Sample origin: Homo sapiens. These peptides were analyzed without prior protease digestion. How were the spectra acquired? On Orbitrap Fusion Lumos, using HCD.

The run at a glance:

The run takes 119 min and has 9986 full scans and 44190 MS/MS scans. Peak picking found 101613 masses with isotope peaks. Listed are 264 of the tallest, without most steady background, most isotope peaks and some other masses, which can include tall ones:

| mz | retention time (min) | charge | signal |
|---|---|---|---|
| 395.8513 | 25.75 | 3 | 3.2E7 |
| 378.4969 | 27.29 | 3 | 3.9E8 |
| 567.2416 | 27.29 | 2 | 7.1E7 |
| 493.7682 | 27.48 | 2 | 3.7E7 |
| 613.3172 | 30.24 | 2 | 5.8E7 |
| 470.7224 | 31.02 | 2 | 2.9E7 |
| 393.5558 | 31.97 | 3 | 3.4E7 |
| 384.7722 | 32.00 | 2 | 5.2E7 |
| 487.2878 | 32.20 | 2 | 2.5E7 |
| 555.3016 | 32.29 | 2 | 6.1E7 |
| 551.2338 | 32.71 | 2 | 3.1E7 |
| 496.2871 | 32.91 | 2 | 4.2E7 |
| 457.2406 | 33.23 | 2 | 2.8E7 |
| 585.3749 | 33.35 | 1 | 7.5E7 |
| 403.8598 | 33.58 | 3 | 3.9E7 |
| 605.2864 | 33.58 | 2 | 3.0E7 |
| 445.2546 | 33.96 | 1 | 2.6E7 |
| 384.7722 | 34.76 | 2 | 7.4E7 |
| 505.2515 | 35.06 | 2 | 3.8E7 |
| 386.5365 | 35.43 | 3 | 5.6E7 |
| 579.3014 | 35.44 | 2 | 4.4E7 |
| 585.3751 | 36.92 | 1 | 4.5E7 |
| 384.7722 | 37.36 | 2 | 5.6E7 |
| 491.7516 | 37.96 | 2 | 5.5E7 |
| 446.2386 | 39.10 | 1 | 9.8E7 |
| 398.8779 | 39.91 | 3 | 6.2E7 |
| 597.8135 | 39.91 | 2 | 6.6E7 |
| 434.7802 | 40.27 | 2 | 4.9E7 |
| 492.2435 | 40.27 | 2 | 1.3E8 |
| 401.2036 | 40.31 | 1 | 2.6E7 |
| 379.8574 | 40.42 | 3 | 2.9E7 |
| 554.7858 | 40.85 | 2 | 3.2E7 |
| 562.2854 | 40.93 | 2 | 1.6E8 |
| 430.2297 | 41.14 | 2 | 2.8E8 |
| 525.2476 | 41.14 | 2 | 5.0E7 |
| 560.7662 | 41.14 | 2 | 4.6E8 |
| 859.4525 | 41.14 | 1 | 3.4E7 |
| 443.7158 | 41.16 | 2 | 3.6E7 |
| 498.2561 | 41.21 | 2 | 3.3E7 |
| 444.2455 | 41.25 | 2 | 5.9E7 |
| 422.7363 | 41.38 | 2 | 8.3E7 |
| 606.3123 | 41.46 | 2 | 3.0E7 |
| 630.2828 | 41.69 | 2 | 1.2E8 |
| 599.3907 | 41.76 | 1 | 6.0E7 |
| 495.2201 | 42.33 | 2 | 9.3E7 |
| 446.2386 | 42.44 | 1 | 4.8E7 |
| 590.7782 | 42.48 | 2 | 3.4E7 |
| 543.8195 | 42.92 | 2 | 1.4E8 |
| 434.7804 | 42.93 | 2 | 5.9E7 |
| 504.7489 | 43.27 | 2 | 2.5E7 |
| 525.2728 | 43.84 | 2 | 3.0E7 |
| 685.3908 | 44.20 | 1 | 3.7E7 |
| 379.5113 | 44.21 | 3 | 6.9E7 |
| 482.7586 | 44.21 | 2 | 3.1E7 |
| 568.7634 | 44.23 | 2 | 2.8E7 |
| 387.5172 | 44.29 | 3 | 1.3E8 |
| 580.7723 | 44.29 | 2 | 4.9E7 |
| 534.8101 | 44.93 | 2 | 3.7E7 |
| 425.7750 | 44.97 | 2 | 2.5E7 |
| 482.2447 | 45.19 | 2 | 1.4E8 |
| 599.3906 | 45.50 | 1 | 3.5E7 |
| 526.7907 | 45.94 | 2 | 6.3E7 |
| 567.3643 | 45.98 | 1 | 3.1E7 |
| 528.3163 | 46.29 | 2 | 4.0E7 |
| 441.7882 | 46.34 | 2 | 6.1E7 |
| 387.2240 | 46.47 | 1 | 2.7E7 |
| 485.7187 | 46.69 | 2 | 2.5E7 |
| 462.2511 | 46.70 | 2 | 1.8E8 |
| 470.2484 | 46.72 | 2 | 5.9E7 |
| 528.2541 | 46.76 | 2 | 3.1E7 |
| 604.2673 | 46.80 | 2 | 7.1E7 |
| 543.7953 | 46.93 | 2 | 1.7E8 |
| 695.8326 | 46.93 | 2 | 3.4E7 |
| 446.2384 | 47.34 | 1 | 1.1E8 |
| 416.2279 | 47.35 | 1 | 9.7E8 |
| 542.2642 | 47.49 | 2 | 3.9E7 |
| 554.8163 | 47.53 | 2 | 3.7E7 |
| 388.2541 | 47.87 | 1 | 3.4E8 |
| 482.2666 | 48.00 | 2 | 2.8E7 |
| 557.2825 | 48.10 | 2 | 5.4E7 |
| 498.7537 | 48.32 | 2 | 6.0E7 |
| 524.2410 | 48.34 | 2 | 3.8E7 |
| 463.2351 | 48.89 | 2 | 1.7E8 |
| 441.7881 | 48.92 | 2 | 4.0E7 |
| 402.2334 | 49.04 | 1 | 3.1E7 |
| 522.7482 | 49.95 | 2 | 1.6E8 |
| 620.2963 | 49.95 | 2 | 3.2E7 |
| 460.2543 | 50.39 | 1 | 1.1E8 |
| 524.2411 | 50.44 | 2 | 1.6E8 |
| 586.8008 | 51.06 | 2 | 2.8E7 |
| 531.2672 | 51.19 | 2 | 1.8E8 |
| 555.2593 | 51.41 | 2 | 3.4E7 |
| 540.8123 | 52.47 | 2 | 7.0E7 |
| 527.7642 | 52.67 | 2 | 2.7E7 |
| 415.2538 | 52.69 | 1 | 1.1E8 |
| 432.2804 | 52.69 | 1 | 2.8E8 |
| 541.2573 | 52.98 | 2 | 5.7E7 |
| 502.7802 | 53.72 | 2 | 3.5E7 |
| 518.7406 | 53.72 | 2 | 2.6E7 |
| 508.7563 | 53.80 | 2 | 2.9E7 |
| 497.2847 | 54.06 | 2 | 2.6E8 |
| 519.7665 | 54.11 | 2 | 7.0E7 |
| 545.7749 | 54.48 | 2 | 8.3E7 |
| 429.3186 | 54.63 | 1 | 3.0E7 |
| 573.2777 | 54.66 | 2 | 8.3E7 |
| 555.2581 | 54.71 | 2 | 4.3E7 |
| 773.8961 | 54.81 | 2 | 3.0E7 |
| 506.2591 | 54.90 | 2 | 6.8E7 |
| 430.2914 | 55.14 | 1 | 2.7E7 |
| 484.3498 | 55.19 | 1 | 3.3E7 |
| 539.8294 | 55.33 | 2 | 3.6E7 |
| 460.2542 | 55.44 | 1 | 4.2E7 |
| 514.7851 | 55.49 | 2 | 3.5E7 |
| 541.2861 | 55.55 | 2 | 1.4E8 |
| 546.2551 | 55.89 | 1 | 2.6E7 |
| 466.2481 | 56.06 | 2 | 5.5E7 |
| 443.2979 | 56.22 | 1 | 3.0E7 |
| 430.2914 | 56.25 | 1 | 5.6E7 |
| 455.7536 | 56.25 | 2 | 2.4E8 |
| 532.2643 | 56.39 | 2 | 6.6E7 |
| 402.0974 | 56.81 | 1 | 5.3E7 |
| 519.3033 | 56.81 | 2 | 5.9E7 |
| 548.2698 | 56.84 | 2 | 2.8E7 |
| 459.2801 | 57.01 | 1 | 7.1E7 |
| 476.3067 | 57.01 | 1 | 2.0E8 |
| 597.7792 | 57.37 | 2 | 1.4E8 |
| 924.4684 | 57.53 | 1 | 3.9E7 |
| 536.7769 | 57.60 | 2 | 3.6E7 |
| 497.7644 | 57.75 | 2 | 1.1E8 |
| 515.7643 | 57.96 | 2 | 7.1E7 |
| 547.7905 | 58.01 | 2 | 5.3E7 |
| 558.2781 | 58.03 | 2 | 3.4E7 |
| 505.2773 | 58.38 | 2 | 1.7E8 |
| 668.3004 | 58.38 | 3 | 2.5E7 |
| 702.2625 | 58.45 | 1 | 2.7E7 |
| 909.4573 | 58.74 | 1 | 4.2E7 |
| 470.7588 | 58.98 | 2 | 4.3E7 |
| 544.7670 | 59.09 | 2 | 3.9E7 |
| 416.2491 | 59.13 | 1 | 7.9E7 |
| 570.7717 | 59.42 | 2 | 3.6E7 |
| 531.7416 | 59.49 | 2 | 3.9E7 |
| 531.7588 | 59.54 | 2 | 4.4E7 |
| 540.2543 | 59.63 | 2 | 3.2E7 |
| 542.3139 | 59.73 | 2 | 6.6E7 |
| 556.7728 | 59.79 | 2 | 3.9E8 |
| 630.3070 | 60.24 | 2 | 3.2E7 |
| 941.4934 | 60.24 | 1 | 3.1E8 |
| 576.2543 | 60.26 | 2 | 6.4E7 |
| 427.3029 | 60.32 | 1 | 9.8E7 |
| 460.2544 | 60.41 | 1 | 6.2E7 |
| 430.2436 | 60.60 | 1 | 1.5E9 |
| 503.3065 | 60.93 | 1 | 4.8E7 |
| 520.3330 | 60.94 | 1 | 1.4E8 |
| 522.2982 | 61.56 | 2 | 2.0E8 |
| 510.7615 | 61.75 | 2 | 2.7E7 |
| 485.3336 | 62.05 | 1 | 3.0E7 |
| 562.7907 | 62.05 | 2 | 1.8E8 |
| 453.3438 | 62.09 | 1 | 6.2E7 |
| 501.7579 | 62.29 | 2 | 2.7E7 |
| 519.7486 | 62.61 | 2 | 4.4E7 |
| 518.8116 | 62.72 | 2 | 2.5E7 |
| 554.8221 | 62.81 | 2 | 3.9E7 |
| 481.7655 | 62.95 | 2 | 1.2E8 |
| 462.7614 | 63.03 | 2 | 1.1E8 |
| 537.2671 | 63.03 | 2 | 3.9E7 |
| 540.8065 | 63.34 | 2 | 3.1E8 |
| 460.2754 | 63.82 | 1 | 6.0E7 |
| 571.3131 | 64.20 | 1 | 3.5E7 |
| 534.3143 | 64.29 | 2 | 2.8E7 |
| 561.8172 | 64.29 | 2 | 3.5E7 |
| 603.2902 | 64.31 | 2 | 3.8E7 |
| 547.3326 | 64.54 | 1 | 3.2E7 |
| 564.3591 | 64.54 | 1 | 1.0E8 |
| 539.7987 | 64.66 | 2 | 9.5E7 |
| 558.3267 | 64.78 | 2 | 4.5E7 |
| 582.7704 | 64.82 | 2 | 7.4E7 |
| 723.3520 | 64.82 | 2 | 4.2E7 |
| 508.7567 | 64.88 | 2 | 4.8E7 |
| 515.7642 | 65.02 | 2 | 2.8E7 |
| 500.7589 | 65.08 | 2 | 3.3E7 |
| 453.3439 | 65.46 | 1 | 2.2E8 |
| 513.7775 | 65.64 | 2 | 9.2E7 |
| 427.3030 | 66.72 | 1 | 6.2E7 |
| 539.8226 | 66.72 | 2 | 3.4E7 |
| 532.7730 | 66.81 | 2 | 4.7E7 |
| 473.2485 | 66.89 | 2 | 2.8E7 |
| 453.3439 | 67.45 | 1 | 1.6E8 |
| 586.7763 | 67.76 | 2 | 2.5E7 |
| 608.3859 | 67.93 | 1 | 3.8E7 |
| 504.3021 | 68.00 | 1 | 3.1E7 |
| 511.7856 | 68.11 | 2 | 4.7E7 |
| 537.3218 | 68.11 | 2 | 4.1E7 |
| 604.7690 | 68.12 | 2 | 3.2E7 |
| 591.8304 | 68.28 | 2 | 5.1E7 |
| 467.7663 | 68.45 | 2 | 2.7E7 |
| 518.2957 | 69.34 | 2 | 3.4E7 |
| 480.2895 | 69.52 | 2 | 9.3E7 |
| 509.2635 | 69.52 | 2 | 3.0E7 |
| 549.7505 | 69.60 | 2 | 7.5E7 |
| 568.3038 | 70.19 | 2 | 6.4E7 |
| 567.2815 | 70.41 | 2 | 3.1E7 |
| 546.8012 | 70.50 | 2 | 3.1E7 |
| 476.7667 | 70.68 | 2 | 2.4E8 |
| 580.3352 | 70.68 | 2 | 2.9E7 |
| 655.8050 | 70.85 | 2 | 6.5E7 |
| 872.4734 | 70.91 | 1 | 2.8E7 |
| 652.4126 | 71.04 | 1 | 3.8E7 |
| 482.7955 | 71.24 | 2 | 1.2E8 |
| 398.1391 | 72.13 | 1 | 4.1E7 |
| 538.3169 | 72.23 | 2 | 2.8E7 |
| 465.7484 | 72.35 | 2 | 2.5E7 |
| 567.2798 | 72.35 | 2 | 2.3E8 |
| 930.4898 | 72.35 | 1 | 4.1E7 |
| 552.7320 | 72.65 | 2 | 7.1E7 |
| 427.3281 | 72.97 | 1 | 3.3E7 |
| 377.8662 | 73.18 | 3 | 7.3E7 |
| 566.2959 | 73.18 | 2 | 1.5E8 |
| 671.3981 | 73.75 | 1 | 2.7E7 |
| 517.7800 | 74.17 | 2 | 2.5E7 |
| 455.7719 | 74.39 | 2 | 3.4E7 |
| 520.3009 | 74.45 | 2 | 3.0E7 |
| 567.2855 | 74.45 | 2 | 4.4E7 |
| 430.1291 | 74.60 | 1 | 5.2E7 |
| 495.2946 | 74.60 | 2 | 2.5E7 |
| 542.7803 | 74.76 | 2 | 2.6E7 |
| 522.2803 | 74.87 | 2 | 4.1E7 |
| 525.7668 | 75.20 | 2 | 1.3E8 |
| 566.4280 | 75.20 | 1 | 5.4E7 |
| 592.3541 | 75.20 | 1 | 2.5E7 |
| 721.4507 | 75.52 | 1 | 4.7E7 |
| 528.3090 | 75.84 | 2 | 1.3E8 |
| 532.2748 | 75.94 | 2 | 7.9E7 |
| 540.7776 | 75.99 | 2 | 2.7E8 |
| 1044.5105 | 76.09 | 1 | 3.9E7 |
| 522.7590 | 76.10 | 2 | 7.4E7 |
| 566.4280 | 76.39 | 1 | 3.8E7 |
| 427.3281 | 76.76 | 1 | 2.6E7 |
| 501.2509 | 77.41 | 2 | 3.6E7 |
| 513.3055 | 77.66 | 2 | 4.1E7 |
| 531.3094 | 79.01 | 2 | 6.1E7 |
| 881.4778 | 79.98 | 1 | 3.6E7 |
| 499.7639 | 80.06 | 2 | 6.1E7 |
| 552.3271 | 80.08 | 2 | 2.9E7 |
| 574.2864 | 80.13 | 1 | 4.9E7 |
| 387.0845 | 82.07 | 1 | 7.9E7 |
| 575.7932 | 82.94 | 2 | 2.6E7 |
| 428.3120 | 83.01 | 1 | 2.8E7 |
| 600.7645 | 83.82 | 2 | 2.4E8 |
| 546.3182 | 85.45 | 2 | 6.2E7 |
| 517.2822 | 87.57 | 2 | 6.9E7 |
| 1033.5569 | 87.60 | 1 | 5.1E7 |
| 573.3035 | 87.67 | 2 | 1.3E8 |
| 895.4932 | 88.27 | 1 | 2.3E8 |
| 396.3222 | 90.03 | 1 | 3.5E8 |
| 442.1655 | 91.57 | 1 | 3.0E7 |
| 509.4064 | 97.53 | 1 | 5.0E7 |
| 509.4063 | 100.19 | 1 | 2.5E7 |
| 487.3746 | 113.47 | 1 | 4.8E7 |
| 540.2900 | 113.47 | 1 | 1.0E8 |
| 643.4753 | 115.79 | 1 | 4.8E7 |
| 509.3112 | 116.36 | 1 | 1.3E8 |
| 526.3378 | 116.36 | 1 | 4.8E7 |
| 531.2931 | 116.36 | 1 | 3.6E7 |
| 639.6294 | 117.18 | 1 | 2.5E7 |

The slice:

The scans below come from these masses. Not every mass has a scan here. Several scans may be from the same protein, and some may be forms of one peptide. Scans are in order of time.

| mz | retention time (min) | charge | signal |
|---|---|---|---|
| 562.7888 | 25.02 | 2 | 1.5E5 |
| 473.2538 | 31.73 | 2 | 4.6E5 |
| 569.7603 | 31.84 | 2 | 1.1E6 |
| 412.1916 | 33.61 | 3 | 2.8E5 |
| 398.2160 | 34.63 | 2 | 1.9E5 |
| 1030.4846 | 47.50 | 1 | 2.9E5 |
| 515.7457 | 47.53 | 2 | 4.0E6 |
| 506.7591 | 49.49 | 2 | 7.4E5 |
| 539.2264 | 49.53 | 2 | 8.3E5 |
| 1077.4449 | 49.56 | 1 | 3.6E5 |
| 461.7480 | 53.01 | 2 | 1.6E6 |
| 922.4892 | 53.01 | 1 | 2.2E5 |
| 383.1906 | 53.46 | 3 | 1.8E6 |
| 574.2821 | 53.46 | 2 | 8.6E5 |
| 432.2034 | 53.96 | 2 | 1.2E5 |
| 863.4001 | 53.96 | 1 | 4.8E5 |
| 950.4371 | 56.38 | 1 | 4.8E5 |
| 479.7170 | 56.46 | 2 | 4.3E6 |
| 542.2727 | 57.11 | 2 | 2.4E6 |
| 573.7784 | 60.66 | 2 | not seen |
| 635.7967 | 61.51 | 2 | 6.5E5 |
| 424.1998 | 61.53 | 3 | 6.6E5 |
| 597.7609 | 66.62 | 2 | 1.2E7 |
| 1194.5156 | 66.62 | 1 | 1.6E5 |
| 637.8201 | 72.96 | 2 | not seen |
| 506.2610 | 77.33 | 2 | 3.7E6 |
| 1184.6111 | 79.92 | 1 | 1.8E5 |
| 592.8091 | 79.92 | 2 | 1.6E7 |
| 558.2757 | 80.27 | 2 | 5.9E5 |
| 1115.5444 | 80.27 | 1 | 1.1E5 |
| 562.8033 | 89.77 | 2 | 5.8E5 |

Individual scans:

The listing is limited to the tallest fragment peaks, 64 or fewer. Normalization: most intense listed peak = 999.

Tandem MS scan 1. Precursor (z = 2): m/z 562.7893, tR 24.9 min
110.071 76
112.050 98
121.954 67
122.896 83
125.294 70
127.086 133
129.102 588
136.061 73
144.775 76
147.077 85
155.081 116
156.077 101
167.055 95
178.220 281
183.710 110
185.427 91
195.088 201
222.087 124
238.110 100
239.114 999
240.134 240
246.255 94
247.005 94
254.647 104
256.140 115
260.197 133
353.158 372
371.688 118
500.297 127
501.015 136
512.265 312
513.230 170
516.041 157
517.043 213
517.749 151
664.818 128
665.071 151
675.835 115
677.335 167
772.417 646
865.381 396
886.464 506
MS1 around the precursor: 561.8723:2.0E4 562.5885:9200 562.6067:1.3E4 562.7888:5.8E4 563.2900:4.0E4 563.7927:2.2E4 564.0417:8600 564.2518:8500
Peaks accounted for:
y2: 260.197
y7: 772.417
y8: 886.464
y9^2+: 512.265
b2: 239.114
b3: 353.158
b8: 865.381
int(PSQAE): 513.230
immonium H: 110.071
Peptide candidates: {"THNPSQAEKL": "90%"}
From: Protein transport protein Sec24B (SEC24B, O95487)

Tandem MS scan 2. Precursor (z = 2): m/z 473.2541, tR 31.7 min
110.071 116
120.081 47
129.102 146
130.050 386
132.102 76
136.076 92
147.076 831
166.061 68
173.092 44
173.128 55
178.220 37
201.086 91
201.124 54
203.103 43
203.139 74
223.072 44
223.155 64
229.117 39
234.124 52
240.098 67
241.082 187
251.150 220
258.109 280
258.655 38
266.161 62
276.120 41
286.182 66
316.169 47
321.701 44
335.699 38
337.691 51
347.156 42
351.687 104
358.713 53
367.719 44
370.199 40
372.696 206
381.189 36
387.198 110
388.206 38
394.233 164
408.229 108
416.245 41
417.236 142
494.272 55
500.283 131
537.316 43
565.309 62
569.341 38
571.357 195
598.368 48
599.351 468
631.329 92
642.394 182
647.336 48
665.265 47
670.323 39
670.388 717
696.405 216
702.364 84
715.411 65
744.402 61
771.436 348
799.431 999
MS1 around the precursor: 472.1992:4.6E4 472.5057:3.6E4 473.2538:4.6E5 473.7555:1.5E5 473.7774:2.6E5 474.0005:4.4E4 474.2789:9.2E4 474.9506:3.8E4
Peaks accounted for:
y1: 147.076
y2: 276.120
y3: 347.156
y6: 715.411
b3: 387.198
b4: 500.283
b5: 599.351
b6: 670.388
b6^2+: 335.699
b7: 799.431
y1-17: 130.050
y2-18: 258.109
a2: 203.103
a5: 571.357
a6: 642.394
a7: 771.436
int(AE-28): 173.092
int(AE): 201.086
Peptide candidates: {"TERLVAEQ": "99%"}
From: Tyrosine aminotransferase (TAT, P17735)

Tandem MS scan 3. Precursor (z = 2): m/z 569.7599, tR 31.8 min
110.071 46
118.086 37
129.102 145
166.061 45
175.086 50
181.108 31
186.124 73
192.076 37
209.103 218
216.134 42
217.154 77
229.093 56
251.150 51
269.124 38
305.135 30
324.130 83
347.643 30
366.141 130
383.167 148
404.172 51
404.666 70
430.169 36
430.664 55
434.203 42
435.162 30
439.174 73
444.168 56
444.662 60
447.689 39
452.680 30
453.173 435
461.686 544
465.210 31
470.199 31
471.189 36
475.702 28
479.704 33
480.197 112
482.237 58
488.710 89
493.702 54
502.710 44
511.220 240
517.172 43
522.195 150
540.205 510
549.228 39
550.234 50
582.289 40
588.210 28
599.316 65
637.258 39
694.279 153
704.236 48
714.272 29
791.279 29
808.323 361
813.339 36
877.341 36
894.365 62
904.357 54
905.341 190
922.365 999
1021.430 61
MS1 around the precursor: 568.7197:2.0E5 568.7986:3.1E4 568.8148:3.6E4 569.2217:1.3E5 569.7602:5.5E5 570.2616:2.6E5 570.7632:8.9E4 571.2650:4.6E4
Peaks accounted for:
y1: 118.086
y2: 217.154
y6: 599.316
b2: 209.103
b3: 324.130
b4: 453.173
b5: 540.205
b6: 637.258
b7: 694.279
b7^2+: 347.643
b8: 808.323
b8^2+: 404.666
b9: 922.365
b9^2+: 461.686
b10: 1021.430
b10^2+: 511.220
y6-17: 582.289
b4-18: 435.162
b5-18: 522.195
b9-18: 904.357
b9-17: 905.341
b9-18^2+: 452.680
b10-17^2+: 502.710
a2: 181.108
a9: 894.365
int(NN): 229.093
int(PGN): 269.124
int(PGNN): 383.167
int(PGNNV): 482.237
immonium H: 110.071
Peptide candidates: {"AHDESPGNNVV": "99%"}
From: Ras-related protein Rab-11B (RAB11B, Q15907)

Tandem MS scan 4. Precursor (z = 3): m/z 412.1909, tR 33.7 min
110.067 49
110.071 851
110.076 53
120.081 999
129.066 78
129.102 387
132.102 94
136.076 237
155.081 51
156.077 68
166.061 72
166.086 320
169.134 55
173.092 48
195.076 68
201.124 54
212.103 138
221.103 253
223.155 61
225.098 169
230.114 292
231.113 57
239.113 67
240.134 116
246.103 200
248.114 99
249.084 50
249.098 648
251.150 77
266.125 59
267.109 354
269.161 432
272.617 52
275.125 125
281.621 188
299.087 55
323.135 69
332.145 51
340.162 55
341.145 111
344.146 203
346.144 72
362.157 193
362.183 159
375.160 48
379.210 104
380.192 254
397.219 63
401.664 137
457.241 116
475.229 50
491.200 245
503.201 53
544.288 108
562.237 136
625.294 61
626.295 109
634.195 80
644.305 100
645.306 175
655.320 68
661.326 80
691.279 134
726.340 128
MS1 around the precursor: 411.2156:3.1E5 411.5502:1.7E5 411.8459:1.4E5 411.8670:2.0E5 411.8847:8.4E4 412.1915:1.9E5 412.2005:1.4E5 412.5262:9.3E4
Peaks accounted for:
y1: 132.102
y2: 269.161
y3: 397.219
y4: 544.288
b2: 225.098
b3: 362.157
b4: 491.200
b4^2+: 246.103
b5: 562.237
b5^2+: 281.621
b6: 691.279
b6^2+: 346.144
y2-18: 251.150
y3-18: 379.210
y3-17: 380.192
y5-18: 655.320
b3-18: 344.146
b5-18^2+: 272.617
int(HE-28): 239.113
int(HE-18): 249.098
int(QH): 266.125
int(HE): 267.109
int(HH): 275.125
immonium H: 110.071
immonium F: 120.081
Peptide candidates: {"SHHEAEFQHL": "99%"}
From: NBAS subunit of NRZ tethering complex (NBAS, A2RRP1)

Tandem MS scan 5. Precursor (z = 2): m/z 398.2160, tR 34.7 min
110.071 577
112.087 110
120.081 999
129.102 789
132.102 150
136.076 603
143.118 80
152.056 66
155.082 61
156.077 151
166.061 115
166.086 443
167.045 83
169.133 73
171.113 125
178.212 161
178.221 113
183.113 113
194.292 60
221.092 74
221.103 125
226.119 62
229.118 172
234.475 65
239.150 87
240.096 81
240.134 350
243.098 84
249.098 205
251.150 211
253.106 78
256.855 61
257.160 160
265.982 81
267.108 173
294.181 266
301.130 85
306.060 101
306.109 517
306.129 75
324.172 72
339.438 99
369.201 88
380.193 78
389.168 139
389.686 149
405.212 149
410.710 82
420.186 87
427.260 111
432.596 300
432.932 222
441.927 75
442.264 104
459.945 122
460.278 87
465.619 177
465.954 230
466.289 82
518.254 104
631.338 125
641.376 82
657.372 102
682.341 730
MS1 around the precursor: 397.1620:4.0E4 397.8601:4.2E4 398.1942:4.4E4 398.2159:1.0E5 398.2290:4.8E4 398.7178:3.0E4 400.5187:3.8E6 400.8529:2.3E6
Peaks accounted for: no ion series assigned
Peptide candidates: no confident match

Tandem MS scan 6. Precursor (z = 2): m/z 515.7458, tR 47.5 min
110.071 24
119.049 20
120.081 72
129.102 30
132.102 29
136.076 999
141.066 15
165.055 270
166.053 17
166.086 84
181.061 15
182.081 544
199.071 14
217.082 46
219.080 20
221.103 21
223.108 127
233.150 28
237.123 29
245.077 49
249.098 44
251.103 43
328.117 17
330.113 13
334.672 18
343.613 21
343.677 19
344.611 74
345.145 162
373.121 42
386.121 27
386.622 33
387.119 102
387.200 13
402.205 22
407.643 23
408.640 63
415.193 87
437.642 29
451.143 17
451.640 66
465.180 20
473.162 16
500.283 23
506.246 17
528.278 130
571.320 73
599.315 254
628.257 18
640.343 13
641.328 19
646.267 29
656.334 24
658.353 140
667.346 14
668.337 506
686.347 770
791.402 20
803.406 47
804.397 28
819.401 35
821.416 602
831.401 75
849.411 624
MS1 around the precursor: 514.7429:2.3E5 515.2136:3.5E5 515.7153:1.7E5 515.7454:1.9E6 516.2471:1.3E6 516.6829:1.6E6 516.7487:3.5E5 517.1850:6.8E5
Peaks accounted for:
y1: 182.081
y2: 345.145
b3: 415.193
b4: 528.278
b5: 599.315
b6: 686.347
b6^2+: 343.677
b7: 849.411
b6-18: 668.337
b6-18^2+: 334.672
b7-18: 831.401
a3: 387.200
a4: 500.283
a5: 571.320
a6: 658.353
a7: 821.416
int(SY-28): 223.108
int(SY): 251.103
immonium Y: 136.076
Peptide candidates: {"REEIASYY": "99%"}
From: Tyrosine aminotransferase (TAT, P17735)

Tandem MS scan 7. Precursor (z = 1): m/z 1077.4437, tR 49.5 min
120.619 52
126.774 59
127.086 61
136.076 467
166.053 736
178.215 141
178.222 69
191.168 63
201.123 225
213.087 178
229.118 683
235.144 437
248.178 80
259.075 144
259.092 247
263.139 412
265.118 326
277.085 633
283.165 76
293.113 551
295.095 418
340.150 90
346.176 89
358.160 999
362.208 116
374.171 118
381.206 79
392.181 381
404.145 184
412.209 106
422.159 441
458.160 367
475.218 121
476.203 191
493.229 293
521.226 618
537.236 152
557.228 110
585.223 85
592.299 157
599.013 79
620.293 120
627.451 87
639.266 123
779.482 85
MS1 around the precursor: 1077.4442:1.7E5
Peaks accounted for:
y1: 166.053
y2: 295.095
y3: 458.160
y4: 557.228
b2: 229.118
b3: 358.160
b4: 521.226
b5: 620.293
y2-18: 277.085
a2: 201.123
a4: 493.229
a5: 592.299
int(YV-28): 235.144
int(EE): 259.092
int(YV): 263.139
int(EY-28): 265.118
int(EY): 293.113
int(EYV-18): 374.171
int(EYV): 392.181
int(EEY-18): 404.145
int(EEY): 422.159
immonium Y: 136.076
Peptide candidates: {"VEEYVYEM(+15.99)": "99%"}
From: Heat shock 70 kDa protein 4 (HSPA4, P34932)

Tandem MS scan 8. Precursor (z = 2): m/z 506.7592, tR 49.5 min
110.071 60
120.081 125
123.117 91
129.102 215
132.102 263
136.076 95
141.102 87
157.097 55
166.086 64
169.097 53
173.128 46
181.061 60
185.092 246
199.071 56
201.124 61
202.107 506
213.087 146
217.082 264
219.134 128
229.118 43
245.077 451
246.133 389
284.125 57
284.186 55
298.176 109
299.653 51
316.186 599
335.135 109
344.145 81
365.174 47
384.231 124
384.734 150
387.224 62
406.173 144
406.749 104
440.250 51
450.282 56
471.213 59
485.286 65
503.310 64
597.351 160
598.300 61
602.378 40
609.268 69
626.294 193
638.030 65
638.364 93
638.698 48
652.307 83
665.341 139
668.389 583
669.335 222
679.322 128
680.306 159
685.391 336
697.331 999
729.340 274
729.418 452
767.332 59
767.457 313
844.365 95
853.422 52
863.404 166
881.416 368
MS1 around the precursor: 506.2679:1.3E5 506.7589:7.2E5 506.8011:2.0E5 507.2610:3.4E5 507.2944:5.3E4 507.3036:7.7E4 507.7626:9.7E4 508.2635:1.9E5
Peaks accounted for:
y1: 132.102
y2: 219.134
y3: 316.186
y4: 387.224
b5: 626.294
b6: 697.331
b8: 881.416
y2-18: 201.124
y3-18: 298.176
b5-17: 609.268
b6-18: 679.322
b6-17: 680.306
b8-18: 863.404
a5: 598.300
a6: 669.335
a8: 853.422
int(YNG): 335.135
int(NGYA): 406.173
immonium Y: 136.076
Peptide candidates: {"KYNGYAPSI": "99%"}
From: Tyrosine aminotransferase (TAT, P17735)
Apparently also in the isolation window: DEVAFRKF, charge 2, m/z 506.27; its peaks: y1 166.086, b2 245.077, b3 344.145, y3 450.282, y4 597.351, y5 668.389, y6 767.457

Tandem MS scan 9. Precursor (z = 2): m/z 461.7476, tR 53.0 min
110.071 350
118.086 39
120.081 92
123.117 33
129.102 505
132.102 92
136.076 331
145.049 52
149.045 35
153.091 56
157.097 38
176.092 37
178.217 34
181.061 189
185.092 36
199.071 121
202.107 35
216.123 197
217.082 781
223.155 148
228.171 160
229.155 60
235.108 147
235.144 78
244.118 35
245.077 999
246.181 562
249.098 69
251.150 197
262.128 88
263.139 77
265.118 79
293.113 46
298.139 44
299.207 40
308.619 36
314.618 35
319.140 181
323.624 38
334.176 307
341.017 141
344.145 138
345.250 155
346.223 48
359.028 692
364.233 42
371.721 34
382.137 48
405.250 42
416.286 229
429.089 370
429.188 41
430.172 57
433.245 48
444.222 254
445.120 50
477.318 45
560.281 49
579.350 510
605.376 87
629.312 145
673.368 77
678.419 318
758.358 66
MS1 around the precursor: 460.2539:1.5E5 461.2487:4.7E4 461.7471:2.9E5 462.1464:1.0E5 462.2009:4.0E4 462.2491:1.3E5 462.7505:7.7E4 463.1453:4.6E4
Peaks accounted for:
y1: 118.086
y2: 246.181
y3: 345.250
y4: 416.286
y5: 579.350
y6: 678.419
b2: 245.077
b3: 344.145
y2-18: 228.171
y2-17: 229.155
a2: 217.082
int(YA): 235.108
int(VY-28): 235.144
int(VY): 263.139
int(AVK): 299.207
int(VYA): 334.176
int(VYAV): 433.245
immonium Y: 136.076
Peptide candidates: {"DEVYAVKV": "99%"}
From: Protein kinase C epsilon type (PRKCE, Q02156)

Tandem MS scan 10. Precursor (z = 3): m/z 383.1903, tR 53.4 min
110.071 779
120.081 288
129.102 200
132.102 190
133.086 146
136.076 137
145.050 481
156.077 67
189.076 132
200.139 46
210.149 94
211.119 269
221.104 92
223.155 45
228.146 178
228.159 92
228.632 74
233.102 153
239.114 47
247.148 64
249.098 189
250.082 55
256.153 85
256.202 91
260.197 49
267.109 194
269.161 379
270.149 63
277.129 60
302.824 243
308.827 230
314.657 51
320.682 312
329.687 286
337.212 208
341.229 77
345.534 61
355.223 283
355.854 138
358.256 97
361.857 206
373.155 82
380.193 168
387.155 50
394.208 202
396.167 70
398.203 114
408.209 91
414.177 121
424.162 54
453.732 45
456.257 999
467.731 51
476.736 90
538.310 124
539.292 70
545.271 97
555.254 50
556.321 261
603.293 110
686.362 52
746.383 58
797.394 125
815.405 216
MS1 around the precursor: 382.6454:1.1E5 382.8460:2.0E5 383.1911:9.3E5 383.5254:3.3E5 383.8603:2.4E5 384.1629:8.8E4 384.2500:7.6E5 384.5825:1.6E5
Peaks accounted for:
y1: 132.102
y2: 269.161
y3: 398.203
y4: 545.271
b2: 228.146
b3: 341.229
b4: 456.257
b4^2+: 228.632
b5: 603.293
y3-18: 380.193
b2-17: 211.119
b5-64: 539.292
b6-64: 686.362
b7-64: 815.405
precursor-64^3+: 361.857
int(FEH-18): 396.167
int(FEH): 414.177
immonium H: 110.071
immonium F: 120.081
Peptide candidates: {"ARLDM(+15.99)FEHI": "99%"}
From: Cytochrome P450 4F3 (CYP4F3, Q08477) (or a close relative)

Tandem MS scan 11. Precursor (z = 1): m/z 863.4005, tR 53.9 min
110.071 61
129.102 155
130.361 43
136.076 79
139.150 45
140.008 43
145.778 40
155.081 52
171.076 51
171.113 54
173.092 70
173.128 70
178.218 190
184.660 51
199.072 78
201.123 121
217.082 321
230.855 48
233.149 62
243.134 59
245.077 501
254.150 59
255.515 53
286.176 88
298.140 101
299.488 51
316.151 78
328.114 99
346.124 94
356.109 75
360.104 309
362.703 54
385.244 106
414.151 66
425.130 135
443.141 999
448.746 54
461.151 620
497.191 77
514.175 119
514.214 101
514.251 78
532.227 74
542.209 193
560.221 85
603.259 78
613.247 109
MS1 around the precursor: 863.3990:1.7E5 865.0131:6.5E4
Peaks accounted for:
y2: 233.149
b2: 245.077
b3: 360.104
b4: 461.151
b5: 560.221
y3-18: 286.176
y4-18: 385.244
b4-18: 443.141
b5-18: 542.209
b6-18: 613.247
a2: 217.082
a5: 532.227
int(AT-18): 155.081
int(VA): 171.113
int(AT): 173.092
int(TV-28): 173.128
int(TV): 201.123
int(DTV-18): 298.140
int(DTV): 316.151
int(EDT-18): 328.114
int(EDT): 346.124
Peptide candidates: {"DEDTVATL": "95%"}
From: 2',3'-cyclic-nucleotide 3'-phosphodiesterase (CNP, P09543)

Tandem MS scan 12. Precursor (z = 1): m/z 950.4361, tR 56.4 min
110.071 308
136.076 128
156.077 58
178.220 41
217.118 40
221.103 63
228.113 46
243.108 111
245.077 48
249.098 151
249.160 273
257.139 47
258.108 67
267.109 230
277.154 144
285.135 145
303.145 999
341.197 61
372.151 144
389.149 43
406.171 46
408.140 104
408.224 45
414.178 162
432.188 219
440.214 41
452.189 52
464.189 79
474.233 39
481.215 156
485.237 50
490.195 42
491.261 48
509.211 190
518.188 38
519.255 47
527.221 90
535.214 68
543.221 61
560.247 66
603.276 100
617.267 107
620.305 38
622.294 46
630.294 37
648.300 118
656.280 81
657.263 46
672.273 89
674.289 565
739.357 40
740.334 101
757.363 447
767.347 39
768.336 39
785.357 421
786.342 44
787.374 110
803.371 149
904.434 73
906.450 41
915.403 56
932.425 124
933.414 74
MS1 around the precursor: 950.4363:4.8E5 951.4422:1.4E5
Peaks accounted for:
y2: 303.145
y3: 432.188
y4: 560.247
y5: 617.267
y6: 674.289
y7: 787.374
b2: 277.154
b5: 519.255
b6: 648.300
b7: 785.357
y2-18: 285.135
y3-18: 414.178
y4-17: 543.221
y6-18: 656.280
y6-17: 657.263
b6-18: 630.294
b7-18: 767.347
b7-17: 768.336
a2: 249.160
a5: 491.261
a6: 620.305
a7: 757.363
precursor-18: 932.425
precursor-17: 933.414
int(GGQ): 243.108
int(EH-18): 249.098
int(QE): 258.108
int(EH): 267.109
int(GGQE): 372.151
int(GQEH): 452.189
immonium H: 110.071
immonium Y: 136.076
Peptide candidates: {"YIGGQEHF": "99%"}
From: Xanthine dehydrogenase/oxidase (XDH, P47989)

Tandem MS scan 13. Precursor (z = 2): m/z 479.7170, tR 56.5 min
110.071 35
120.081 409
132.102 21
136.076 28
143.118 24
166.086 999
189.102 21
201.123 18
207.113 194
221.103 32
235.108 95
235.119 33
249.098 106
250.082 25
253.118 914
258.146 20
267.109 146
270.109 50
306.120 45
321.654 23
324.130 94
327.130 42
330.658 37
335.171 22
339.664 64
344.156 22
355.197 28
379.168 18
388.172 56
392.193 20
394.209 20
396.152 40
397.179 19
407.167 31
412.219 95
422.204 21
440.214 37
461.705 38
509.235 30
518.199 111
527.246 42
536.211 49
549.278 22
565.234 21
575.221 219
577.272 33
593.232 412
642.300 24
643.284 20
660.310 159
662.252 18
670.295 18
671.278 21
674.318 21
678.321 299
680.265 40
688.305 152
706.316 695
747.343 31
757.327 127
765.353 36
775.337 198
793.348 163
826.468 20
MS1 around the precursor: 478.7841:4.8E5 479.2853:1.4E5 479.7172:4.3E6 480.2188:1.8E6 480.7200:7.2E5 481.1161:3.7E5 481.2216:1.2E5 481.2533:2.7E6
Peaks accounted for:
y1: 166.086
y2: 253.118
b2: 267.109
b3: 324.130
b5: 536.211
b6: 593.232
b7: 706.316
b8: 793.348
b8^2+: 397.179
y2-18: 235.108
y7-18: 674.318
b2-18: 249.098
b3-18: 306.120
b5-18: 518.199
b6-18: 575.221
b7-18: 688.305
b8-18: 775.337
b8-18^2+: 388.172
a6: 565.234
a7: 678.321
a8: 765.353
int(IS): 201.123
int(GIS): 258.146
int(GPD): 270.109
int(GPDG): 327.130
int(HGPD): 407.167
immonium H: 110.071
immonium F: 120.081
Peptide candidates: {"EHGPDGISF": "99%"}
From: Xanthine dehydrogenase/oxidase (XDH, P47989)

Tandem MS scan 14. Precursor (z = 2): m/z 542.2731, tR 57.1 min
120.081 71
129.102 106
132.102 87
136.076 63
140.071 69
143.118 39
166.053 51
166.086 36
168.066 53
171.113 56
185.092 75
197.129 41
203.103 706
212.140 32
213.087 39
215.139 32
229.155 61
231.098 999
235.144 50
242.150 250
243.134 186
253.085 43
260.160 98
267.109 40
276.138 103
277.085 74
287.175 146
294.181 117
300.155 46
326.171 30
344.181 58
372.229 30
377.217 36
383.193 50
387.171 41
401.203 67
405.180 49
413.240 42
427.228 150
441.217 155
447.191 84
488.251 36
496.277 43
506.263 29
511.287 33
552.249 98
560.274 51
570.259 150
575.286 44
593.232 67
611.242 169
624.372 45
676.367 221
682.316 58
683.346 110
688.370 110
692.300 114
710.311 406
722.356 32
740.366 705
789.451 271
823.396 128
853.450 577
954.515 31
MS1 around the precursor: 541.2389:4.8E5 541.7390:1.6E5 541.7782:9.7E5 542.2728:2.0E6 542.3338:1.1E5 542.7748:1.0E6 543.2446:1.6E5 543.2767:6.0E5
Peaks accounted for:
y1: 166.086
y2: 294.181
y3: 441.217
y4: 570.259
y5: 683.346
y6: 740.366
y7: 853.450
y7^2+: 427.228
b2: 231.098
b3: 344.181
b4: 401.203
y3-64: 377.217
y4-64: 506.263
y4-18: 552.249
y6-64: 676.367
y6-18: 722.356
y7-64: 789.451
b2-18: 213.087
b3-18: 326.171
b4-18: 383.193
b5-18: 496.277
a2: 203.103
int(IG-28): 143.118
int(IG): 171.113
int(EI-28): 215.139
int(EI): 243.134
int(M(+15.99)K): 276.138
int(EM(+15.99)): 277.085
int(EIG): 300.155
int(EM(+15.99)K-18): 387.171
int(EM(+15.99)K): 405.180
int(EIGI): 413.240
int(GIEM(+15.99)): 447.191
immonium F: 120.081
Peptide candidates: {"TEIGIEM(+15.99)KF": "99%"}
From: Xanthine dehydrogenase/oxidase (XDH, P47989)

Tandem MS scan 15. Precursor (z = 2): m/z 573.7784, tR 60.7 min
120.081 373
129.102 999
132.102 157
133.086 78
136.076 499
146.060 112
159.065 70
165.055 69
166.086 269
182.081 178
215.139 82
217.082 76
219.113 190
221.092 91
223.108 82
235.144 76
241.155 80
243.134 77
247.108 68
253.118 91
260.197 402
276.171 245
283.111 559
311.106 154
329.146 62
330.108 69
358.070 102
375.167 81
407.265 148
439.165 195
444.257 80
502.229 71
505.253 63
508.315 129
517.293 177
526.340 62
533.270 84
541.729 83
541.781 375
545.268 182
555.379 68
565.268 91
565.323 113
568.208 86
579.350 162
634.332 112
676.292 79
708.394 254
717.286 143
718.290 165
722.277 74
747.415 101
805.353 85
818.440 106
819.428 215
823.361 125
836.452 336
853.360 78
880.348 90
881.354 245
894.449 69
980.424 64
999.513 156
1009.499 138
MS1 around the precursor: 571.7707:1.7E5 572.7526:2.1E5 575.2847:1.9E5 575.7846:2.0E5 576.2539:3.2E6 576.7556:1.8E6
Peaks accounted for:
y1: 132.102
y2: 260.197
y3: 407.265
y4: 508.315
y5: 579.350
y6: 708.394
y7: 836.452
y8: 999.513
b2: 311.106
b3: 439.165
b4: 568.208
y7-18: 818.440
y7-17: 819.428
b2-64: 247.108
b3-64: 375.167
b6-64: 676.292
b6-18: 722.277
b7-64: 823.361
a2: 283.111
precursor-64^2+: 541.781
precursor-17^2+: 565.268
int(FK): 276.171
int(QEA): 329.146
immonium F: 120.081
immonium Y: 136.076
Peptide candidates: {"M(+15.99)YQEATFKL": "99%"}
From: Serpin B9 (SERPINB9, P50453)

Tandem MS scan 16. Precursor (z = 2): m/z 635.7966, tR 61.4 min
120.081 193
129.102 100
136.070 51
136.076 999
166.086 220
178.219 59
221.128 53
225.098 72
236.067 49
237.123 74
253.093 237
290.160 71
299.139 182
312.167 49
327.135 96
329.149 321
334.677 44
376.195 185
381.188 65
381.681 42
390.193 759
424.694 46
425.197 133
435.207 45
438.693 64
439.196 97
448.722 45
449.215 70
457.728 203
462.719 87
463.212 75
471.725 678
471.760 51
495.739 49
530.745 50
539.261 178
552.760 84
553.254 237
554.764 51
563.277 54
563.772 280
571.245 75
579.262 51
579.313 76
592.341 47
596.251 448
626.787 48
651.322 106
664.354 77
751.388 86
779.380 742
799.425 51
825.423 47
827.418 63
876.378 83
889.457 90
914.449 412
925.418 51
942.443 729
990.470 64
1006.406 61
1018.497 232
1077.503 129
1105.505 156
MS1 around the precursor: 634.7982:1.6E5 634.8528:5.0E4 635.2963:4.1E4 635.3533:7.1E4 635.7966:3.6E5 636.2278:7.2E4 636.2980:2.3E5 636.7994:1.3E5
Peaks accounted for:
y1: 166.086
y2: 329.149
y6: 889.457
y7: 1018.497
b2: 253.093
b5: 651.322
b6: 779.380
b6^2+: 390.193
b7: 942.443
b7^2+: 471.725
b8: 1105.505
b8^2+: 553.254
b6-18^2+: 381.188
b6-17^2+: 381.681
b7-17: 925.418
b7-18^2+: 462.719
b7-17^2+: 463.212
a2: 225.098
a6: 751.388
a7: 914.449
precursor-18^2+: 626.787
int(YY-28): 299.139
int(YY): 327.135
immonium F: 120.081
immonium Y: 136.076
Peptide candidates: {"DHERLQYYF": "99%"}
From: NBAS subunit of NRZ tethering complex (NBAS, A2RRP1)

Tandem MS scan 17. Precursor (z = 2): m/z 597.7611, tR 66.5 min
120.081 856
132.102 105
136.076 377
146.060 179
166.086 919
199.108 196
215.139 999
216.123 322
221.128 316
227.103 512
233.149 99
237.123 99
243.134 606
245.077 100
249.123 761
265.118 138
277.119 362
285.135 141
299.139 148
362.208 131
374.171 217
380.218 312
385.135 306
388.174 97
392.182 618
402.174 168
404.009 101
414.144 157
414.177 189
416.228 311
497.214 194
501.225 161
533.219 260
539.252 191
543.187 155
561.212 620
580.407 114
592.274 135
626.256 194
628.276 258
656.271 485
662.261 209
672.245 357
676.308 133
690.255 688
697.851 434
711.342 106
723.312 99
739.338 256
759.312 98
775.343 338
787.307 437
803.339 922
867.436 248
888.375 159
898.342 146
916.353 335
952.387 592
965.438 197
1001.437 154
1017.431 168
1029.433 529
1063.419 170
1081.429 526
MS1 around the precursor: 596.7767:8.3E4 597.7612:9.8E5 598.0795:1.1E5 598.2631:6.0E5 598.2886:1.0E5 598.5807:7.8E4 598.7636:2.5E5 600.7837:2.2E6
Peaks accounted for:
y1: 166.086
y3: 392.182
y4: 539.252
y5: 676.308
y7: 952.387
y8: 1081.429
b2: 243.134
b5: 656.271
b6: 803.339
b6^2+: 402.174
b8: 1029.433
y2-18: 277.119
y3-18: 374.171
y8-64: 1017.431
y8-18: 1063.419
b5-64: 592.274
b6-64: 739.338
b8-64: 965.438
a2: 215.139
a5: 628.276
a6: 775.343
a8: 1001.437
int(PE-28): 199.108
int(PE): 227.103
int(HF): 285.135
int(M(+15.99)EH): 414.144
int(EHF): 414.177
int(EM(+15.99)EH): 543.187
int(M(+15.99)EHF): 561.212
immonium F: 120.081
Peptide candidates: {"IEM(+15.99)EHFPEF": "99%"}
From: Tyrosine aminotransferase (TAT, P17735)

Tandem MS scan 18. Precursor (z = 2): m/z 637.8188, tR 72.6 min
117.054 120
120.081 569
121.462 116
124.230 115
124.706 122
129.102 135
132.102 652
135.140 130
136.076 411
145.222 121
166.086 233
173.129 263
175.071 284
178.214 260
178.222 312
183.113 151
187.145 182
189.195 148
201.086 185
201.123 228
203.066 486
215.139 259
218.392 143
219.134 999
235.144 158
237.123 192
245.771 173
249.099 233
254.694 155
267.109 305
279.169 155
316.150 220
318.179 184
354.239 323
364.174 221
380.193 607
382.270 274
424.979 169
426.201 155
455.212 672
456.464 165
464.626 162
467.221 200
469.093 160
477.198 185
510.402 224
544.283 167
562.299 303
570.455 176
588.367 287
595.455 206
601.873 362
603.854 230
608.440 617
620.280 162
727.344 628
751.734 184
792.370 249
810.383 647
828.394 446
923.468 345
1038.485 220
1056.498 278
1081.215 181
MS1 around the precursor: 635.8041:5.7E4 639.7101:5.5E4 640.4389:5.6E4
Peaks accounted for:
y1: 132.102
y2: 219.134
b2: 267.109
b3: 380.193
b4: 467.221
b6: 727.344
b6^2+: 364.174
b7: 828.394
b9: 1056.498
y2-18: 201.123
y3-18: 316.150
b2-18: 249.099
b5-18: 562.299
b7-18: 810.383
b8-18: 923.468
b9-18: 1038.485
int(M(+15.99)TLD): 477.198
Peptide candidates: {"EHISLM(+15.99)TLDSL": "99%"}
From: Cytochrome P450 4F3 (CYP4F3, Q08477) (or a close relative)

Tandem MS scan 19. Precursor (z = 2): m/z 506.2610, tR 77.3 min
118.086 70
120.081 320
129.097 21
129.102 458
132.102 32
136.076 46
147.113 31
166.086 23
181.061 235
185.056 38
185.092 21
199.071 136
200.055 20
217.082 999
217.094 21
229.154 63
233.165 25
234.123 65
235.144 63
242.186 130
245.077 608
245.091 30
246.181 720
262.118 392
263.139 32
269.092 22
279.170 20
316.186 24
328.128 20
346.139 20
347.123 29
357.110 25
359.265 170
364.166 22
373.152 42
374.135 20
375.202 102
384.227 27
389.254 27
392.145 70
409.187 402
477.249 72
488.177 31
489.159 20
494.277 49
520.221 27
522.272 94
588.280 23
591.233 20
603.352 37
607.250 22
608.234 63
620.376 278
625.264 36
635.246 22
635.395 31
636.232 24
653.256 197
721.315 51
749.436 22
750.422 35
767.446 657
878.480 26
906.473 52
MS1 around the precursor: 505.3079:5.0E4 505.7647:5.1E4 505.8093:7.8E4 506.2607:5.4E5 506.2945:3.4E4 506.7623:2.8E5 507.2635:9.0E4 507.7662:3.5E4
Peaks accounted for:
y1: 118.086
y2: 246.181
y3: 359.265
y5: 620.376
y6: 767.446
y6^2+: 384.227
b2: 245.077
b3: 392.145
b5: 653.256
y2-17: 229.154
y5-17: 603.352
y6-17: 750.422
y7-18: 878.480
b3-18: 374.135
b4-18: 488.177
b4-17: 489.159
b5-18: 635.246
b5-17: 636.232
a2: 217.082
a5: 625.264
int(FN-28): 234.123
int(IK): 242.186
int(FN): 262.118
int(NFI): 375.202
int(FIK): 389.254
int(FNF): 409.187
int(FNFI): 522.272
immonium F: 120.081
Peptide candidates: {"DEFNFIKV": "99%"}
From: Protein kinase C epsilon type (PRKCE, Q02156)

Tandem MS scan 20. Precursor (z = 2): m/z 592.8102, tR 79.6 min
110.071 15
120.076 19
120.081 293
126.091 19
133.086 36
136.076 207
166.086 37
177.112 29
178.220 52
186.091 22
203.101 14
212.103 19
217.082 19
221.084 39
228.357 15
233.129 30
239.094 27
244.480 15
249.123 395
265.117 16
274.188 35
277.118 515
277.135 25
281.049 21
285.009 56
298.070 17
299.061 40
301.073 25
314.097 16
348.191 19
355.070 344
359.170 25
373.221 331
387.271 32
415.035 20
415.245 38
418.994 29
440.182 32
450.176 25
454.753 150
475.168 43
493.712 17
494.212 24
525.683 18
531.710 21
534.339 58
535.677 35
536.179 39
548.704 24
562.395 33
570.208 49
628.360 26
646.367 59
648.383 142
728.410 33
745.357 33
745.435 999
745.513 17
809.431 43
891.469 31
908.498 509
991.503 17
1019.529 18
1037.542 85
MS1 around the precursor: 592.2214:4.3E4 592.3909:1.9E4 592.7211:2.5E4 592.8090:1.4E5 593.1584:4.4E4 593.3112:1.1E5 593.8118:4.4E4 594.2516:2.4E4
Peaks accounted for:
y2: 274.188
y3: 387.271
y4: 534.339
y5: 648.383
y6: 745.435
y6^2+: 373.221
y7: 908.498
y7^2+: 454.753
y8: 1037.542
b2: 277.118
b3: 440.182
y6-17: 728.410
y7-17: 891.469
y8-18: 1019.529
a2: 249.123
int(PN): 212.103
int(PNF): 359.170
int(PNFIR): 628.360
immonium F: 120.081
immonium Y: 136.076
Peptide candidates: {"FEYPNFIRV": "99%"}
From: Tyrosine aminotransferase (TAT, P17735)

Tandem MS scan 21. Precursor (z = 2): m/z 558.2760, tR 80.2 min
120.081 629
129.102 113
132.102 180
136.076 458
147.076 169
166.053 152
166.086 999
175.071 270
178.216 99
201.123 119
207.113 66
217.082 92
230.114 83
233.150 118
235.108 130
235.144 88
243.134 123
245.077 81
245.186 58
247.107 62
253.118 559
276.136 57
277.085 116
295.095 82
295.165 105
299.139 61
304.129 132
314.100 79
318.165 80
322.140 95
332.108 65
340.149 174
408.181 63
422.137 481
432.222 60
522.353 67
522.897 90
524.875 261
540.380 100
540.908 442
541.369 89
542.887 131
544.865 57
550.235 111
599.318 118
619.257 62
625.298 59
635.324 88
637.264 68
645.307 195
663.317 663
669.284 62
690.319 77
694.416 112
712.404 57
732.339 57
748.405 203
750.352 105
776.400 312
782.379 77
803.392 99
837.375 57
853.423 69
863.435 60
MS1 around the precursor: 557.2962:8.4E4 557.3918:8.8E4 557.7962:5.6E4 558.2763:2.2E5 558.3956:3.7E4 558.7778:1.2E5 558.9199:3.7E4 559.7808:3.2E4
Peaks accounted for:
y1: 166.086
y2: 253.118
y3: 340.149
y6: 694.416
b3: 422.137
b4: 550.235
b5: 663.317
b6: 776.400
b7: 863.435
b7^2+: 432.222
y2-18: 235.108
y3-18: 322.140
b5-64: 599.318
b5-18: 645.307
b6-64: 712.404
a2: 247.107
a5: 635.324
a6: 748.405
int(SS-28): 147.076
int(SS): 175.071
int(IS): 201.123
int(M(+15.99)K): 276.136
immonium F: 120.081
immonium Y: 136.076
Peptide candidates: {"(-17.03)-QYM(+15.99)KIISSF": "99%"}
From: Heat shock 70 kDa protein 4 (HSPA4, P34932)

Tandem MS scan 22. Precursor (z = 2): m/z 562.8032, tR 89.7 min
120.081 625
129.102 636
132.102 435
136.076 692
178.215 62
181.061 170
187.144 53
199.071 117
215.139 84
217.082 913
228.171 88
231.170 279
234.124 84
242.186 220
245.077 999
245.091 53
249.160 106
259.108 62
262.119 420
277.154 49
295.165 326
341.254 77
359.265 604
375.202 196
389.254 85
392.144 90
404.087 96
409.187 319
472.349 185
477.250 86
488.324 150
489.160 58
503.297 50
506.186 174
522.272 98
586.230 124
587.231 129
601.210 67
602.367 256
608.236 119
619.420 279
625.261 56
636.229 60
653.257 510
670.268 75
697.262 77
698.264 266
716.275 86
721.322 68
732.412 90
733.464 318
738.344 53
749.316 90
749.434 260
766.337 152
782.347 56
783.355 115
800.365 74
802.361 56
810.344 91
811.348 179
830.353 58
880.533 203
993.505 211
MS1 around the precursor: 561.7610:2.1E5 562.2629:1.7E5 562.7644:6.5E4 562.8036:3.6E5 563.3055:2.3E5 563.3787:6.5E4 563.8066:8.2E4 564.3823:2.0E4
Compared with scan 19, this peptide measures about 113.08 Da heavier. Shared peaks include scan 19's b2, b3 and b5. Moved by the same mass: that scan's y1 to 231.170 (y2 here), y2 to 359.265 (y3 here), y3 to 472.349 (y4 here), y5 to 733.464 (y6 here), y6 to 880.533 (y7 here).
Peaks accounted for:
y1: 132.102
y2: 231.170
y3: 359.265
y4: 472.349
y5: 619.420
y6: 733.464
y7: 880.533
b2: 245.077
b3: 392.144
b4: 506.186
b5: 653.257
b6: 766.337
b8: 993.505
y3-18: 341.254
b4-17: 489.160
b5-17: 636.229
b6-17: 749.316
a2: 217.082
a5: 625.261
a6: 738.344
int(KV): 228.171
int(FN-28): 234.124
int(IK): 242.186
int(FN): 262.119
int(NFI): 375.202
int(FIK): 389.254
int(FNF): 409.187
int(FIKV): 488.324
int(NFIK): 503.297
int(FNFI): 522.272
immonium F: 120.081
Peptide candidates: {"DEFNFIKVL": "99%"}
From: Protein kinase C epsilon type (PRKCE, Q02156)

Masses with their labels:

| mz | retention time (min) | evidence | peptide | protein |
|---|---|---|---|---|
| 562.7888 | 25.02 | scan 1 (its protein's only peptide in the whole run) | THNPSQAEKL | SEC24B (rests on one peptide) |
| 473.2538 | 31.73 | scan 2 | TERLVAEQ | TAT |
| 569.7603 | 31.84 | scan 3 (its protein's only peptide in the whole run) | AHDESPGNNVV | RAB11B (rests on one peptide) |
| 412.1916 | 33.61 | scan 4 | SHHEAEFQHL | NBAS |
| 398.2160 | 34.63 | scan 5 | unknown | - |
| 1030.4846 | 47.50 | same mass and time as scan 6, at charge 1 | REEIASYY | TAT |
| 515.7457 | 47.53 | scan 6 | REEIASYY | TAT |
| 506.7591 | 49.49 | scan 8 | KYNGYAPSI | TAT |
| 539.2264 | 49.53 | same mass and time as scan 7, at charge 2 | VEEYVYEM(+15.99) | HSPA4 |
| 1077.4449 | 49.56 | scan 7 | VEEYVYEM(+15.99) | HSPA4 |
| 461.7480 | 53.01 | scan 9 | DEVYAVKV | PRKCE |
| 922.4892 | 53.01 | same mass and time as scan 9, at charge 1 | DEVYAVKV | PRKCE |
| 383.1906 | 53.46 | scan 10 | ARLDM(+15.99)FEHI | CYP4F3 (or a close relative) |
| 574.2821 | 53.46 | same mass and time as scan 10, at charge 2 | ARLDM(+15.99)FEHI | CYP4F3 (or a close relative) |
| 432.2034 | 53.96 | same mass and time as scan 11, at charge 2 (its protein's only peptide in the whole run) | DEDTVATL | CNP (rests on one peptide) |
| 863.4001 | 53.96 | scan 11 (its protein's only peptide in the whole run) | DEDTVATL | CNP (rests on one peptide) |
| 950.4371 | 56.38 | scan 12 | YIGGQEHF | XDH |
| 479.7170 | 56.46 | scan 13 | EHGPDGISF | XDH |
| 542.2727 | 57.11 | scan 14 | TEIGIEM(+15.99)KF | XDH |
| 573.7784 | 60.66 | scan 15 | M(+15.99)YQEATFKL | SERPINB9 |
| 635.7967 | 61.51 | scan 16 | DHERLQYYF | NBAS |
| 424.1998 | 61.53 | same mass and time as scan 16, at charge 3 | DHERLQYYF | NBAS |
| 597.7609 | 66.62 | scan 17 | IEM(+15.99)EHFPEF | TAT |
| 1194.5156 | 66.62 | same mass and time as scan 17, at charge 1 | IEM(+15.99)EHFPEF | TAT |
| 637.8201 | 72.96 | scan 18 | EHISLM(+15.99)TLDSL | CYP4F3 (or a close relative) |
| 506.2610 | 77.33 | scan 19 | DEFNFIKV | PRKCE |
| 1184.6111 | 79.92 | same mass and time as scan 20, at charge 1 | FEYPNFIRV | TAT |
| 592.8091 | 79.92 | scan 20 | FEYPNFIRV | TAT |
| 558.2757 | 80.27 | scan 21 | (-17.03)-QYM(+15.99)KIISSF | HSPA4 |
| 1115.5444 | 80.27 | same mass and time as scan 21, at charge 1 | (-17.03)-QYM(+15.99)KIISSF | HSPA4 |
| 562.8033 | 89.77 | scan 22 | DEFNFIKVL | PRKCE |

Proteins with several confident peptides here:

- Scans 2, 6, 8, 17 and 20: 5 peptides of Tyrosine aminotransferase (TAT, P17735). These scans cover residues 105-113, 119-126, 378-386, 393-400 and 410-418 of its 454 residues.
- Scans 4 and 16: 2 peptides of NBAS subunit of NRZ tethering complex (NBAS, A2RRP1). These scans cover residues 1755-1763 and 2167-2176 of its 2371 residues.
- Scans 7 and 21: 2 peptides of Heat shock 70 kDa protein 4 (HSPA4, P34932). These scans cover residues 621-628 and 708-716 of its 840 residues.
- Scans 9, 19 and 22: 3 peptides of Protein kinase C epsilon type (PRKCE, Q02156). These scans cover residues 406-414 and 431-438 of its 737 residues.
- Scans 10 and 18: 2 peptides of Cytochrome P450 4F3 (CYP4F3, Q08477). These scans cover residues 187-203 of its 520 residues. Each could also come from a close relative.
- Scans 12, 13 and 14: 3 peptides of Xanthine dehydrogenase/oxidase (XDH, P47989). These scans cover residues 262-270, 291-299 and 736-743 of its 1333 residues.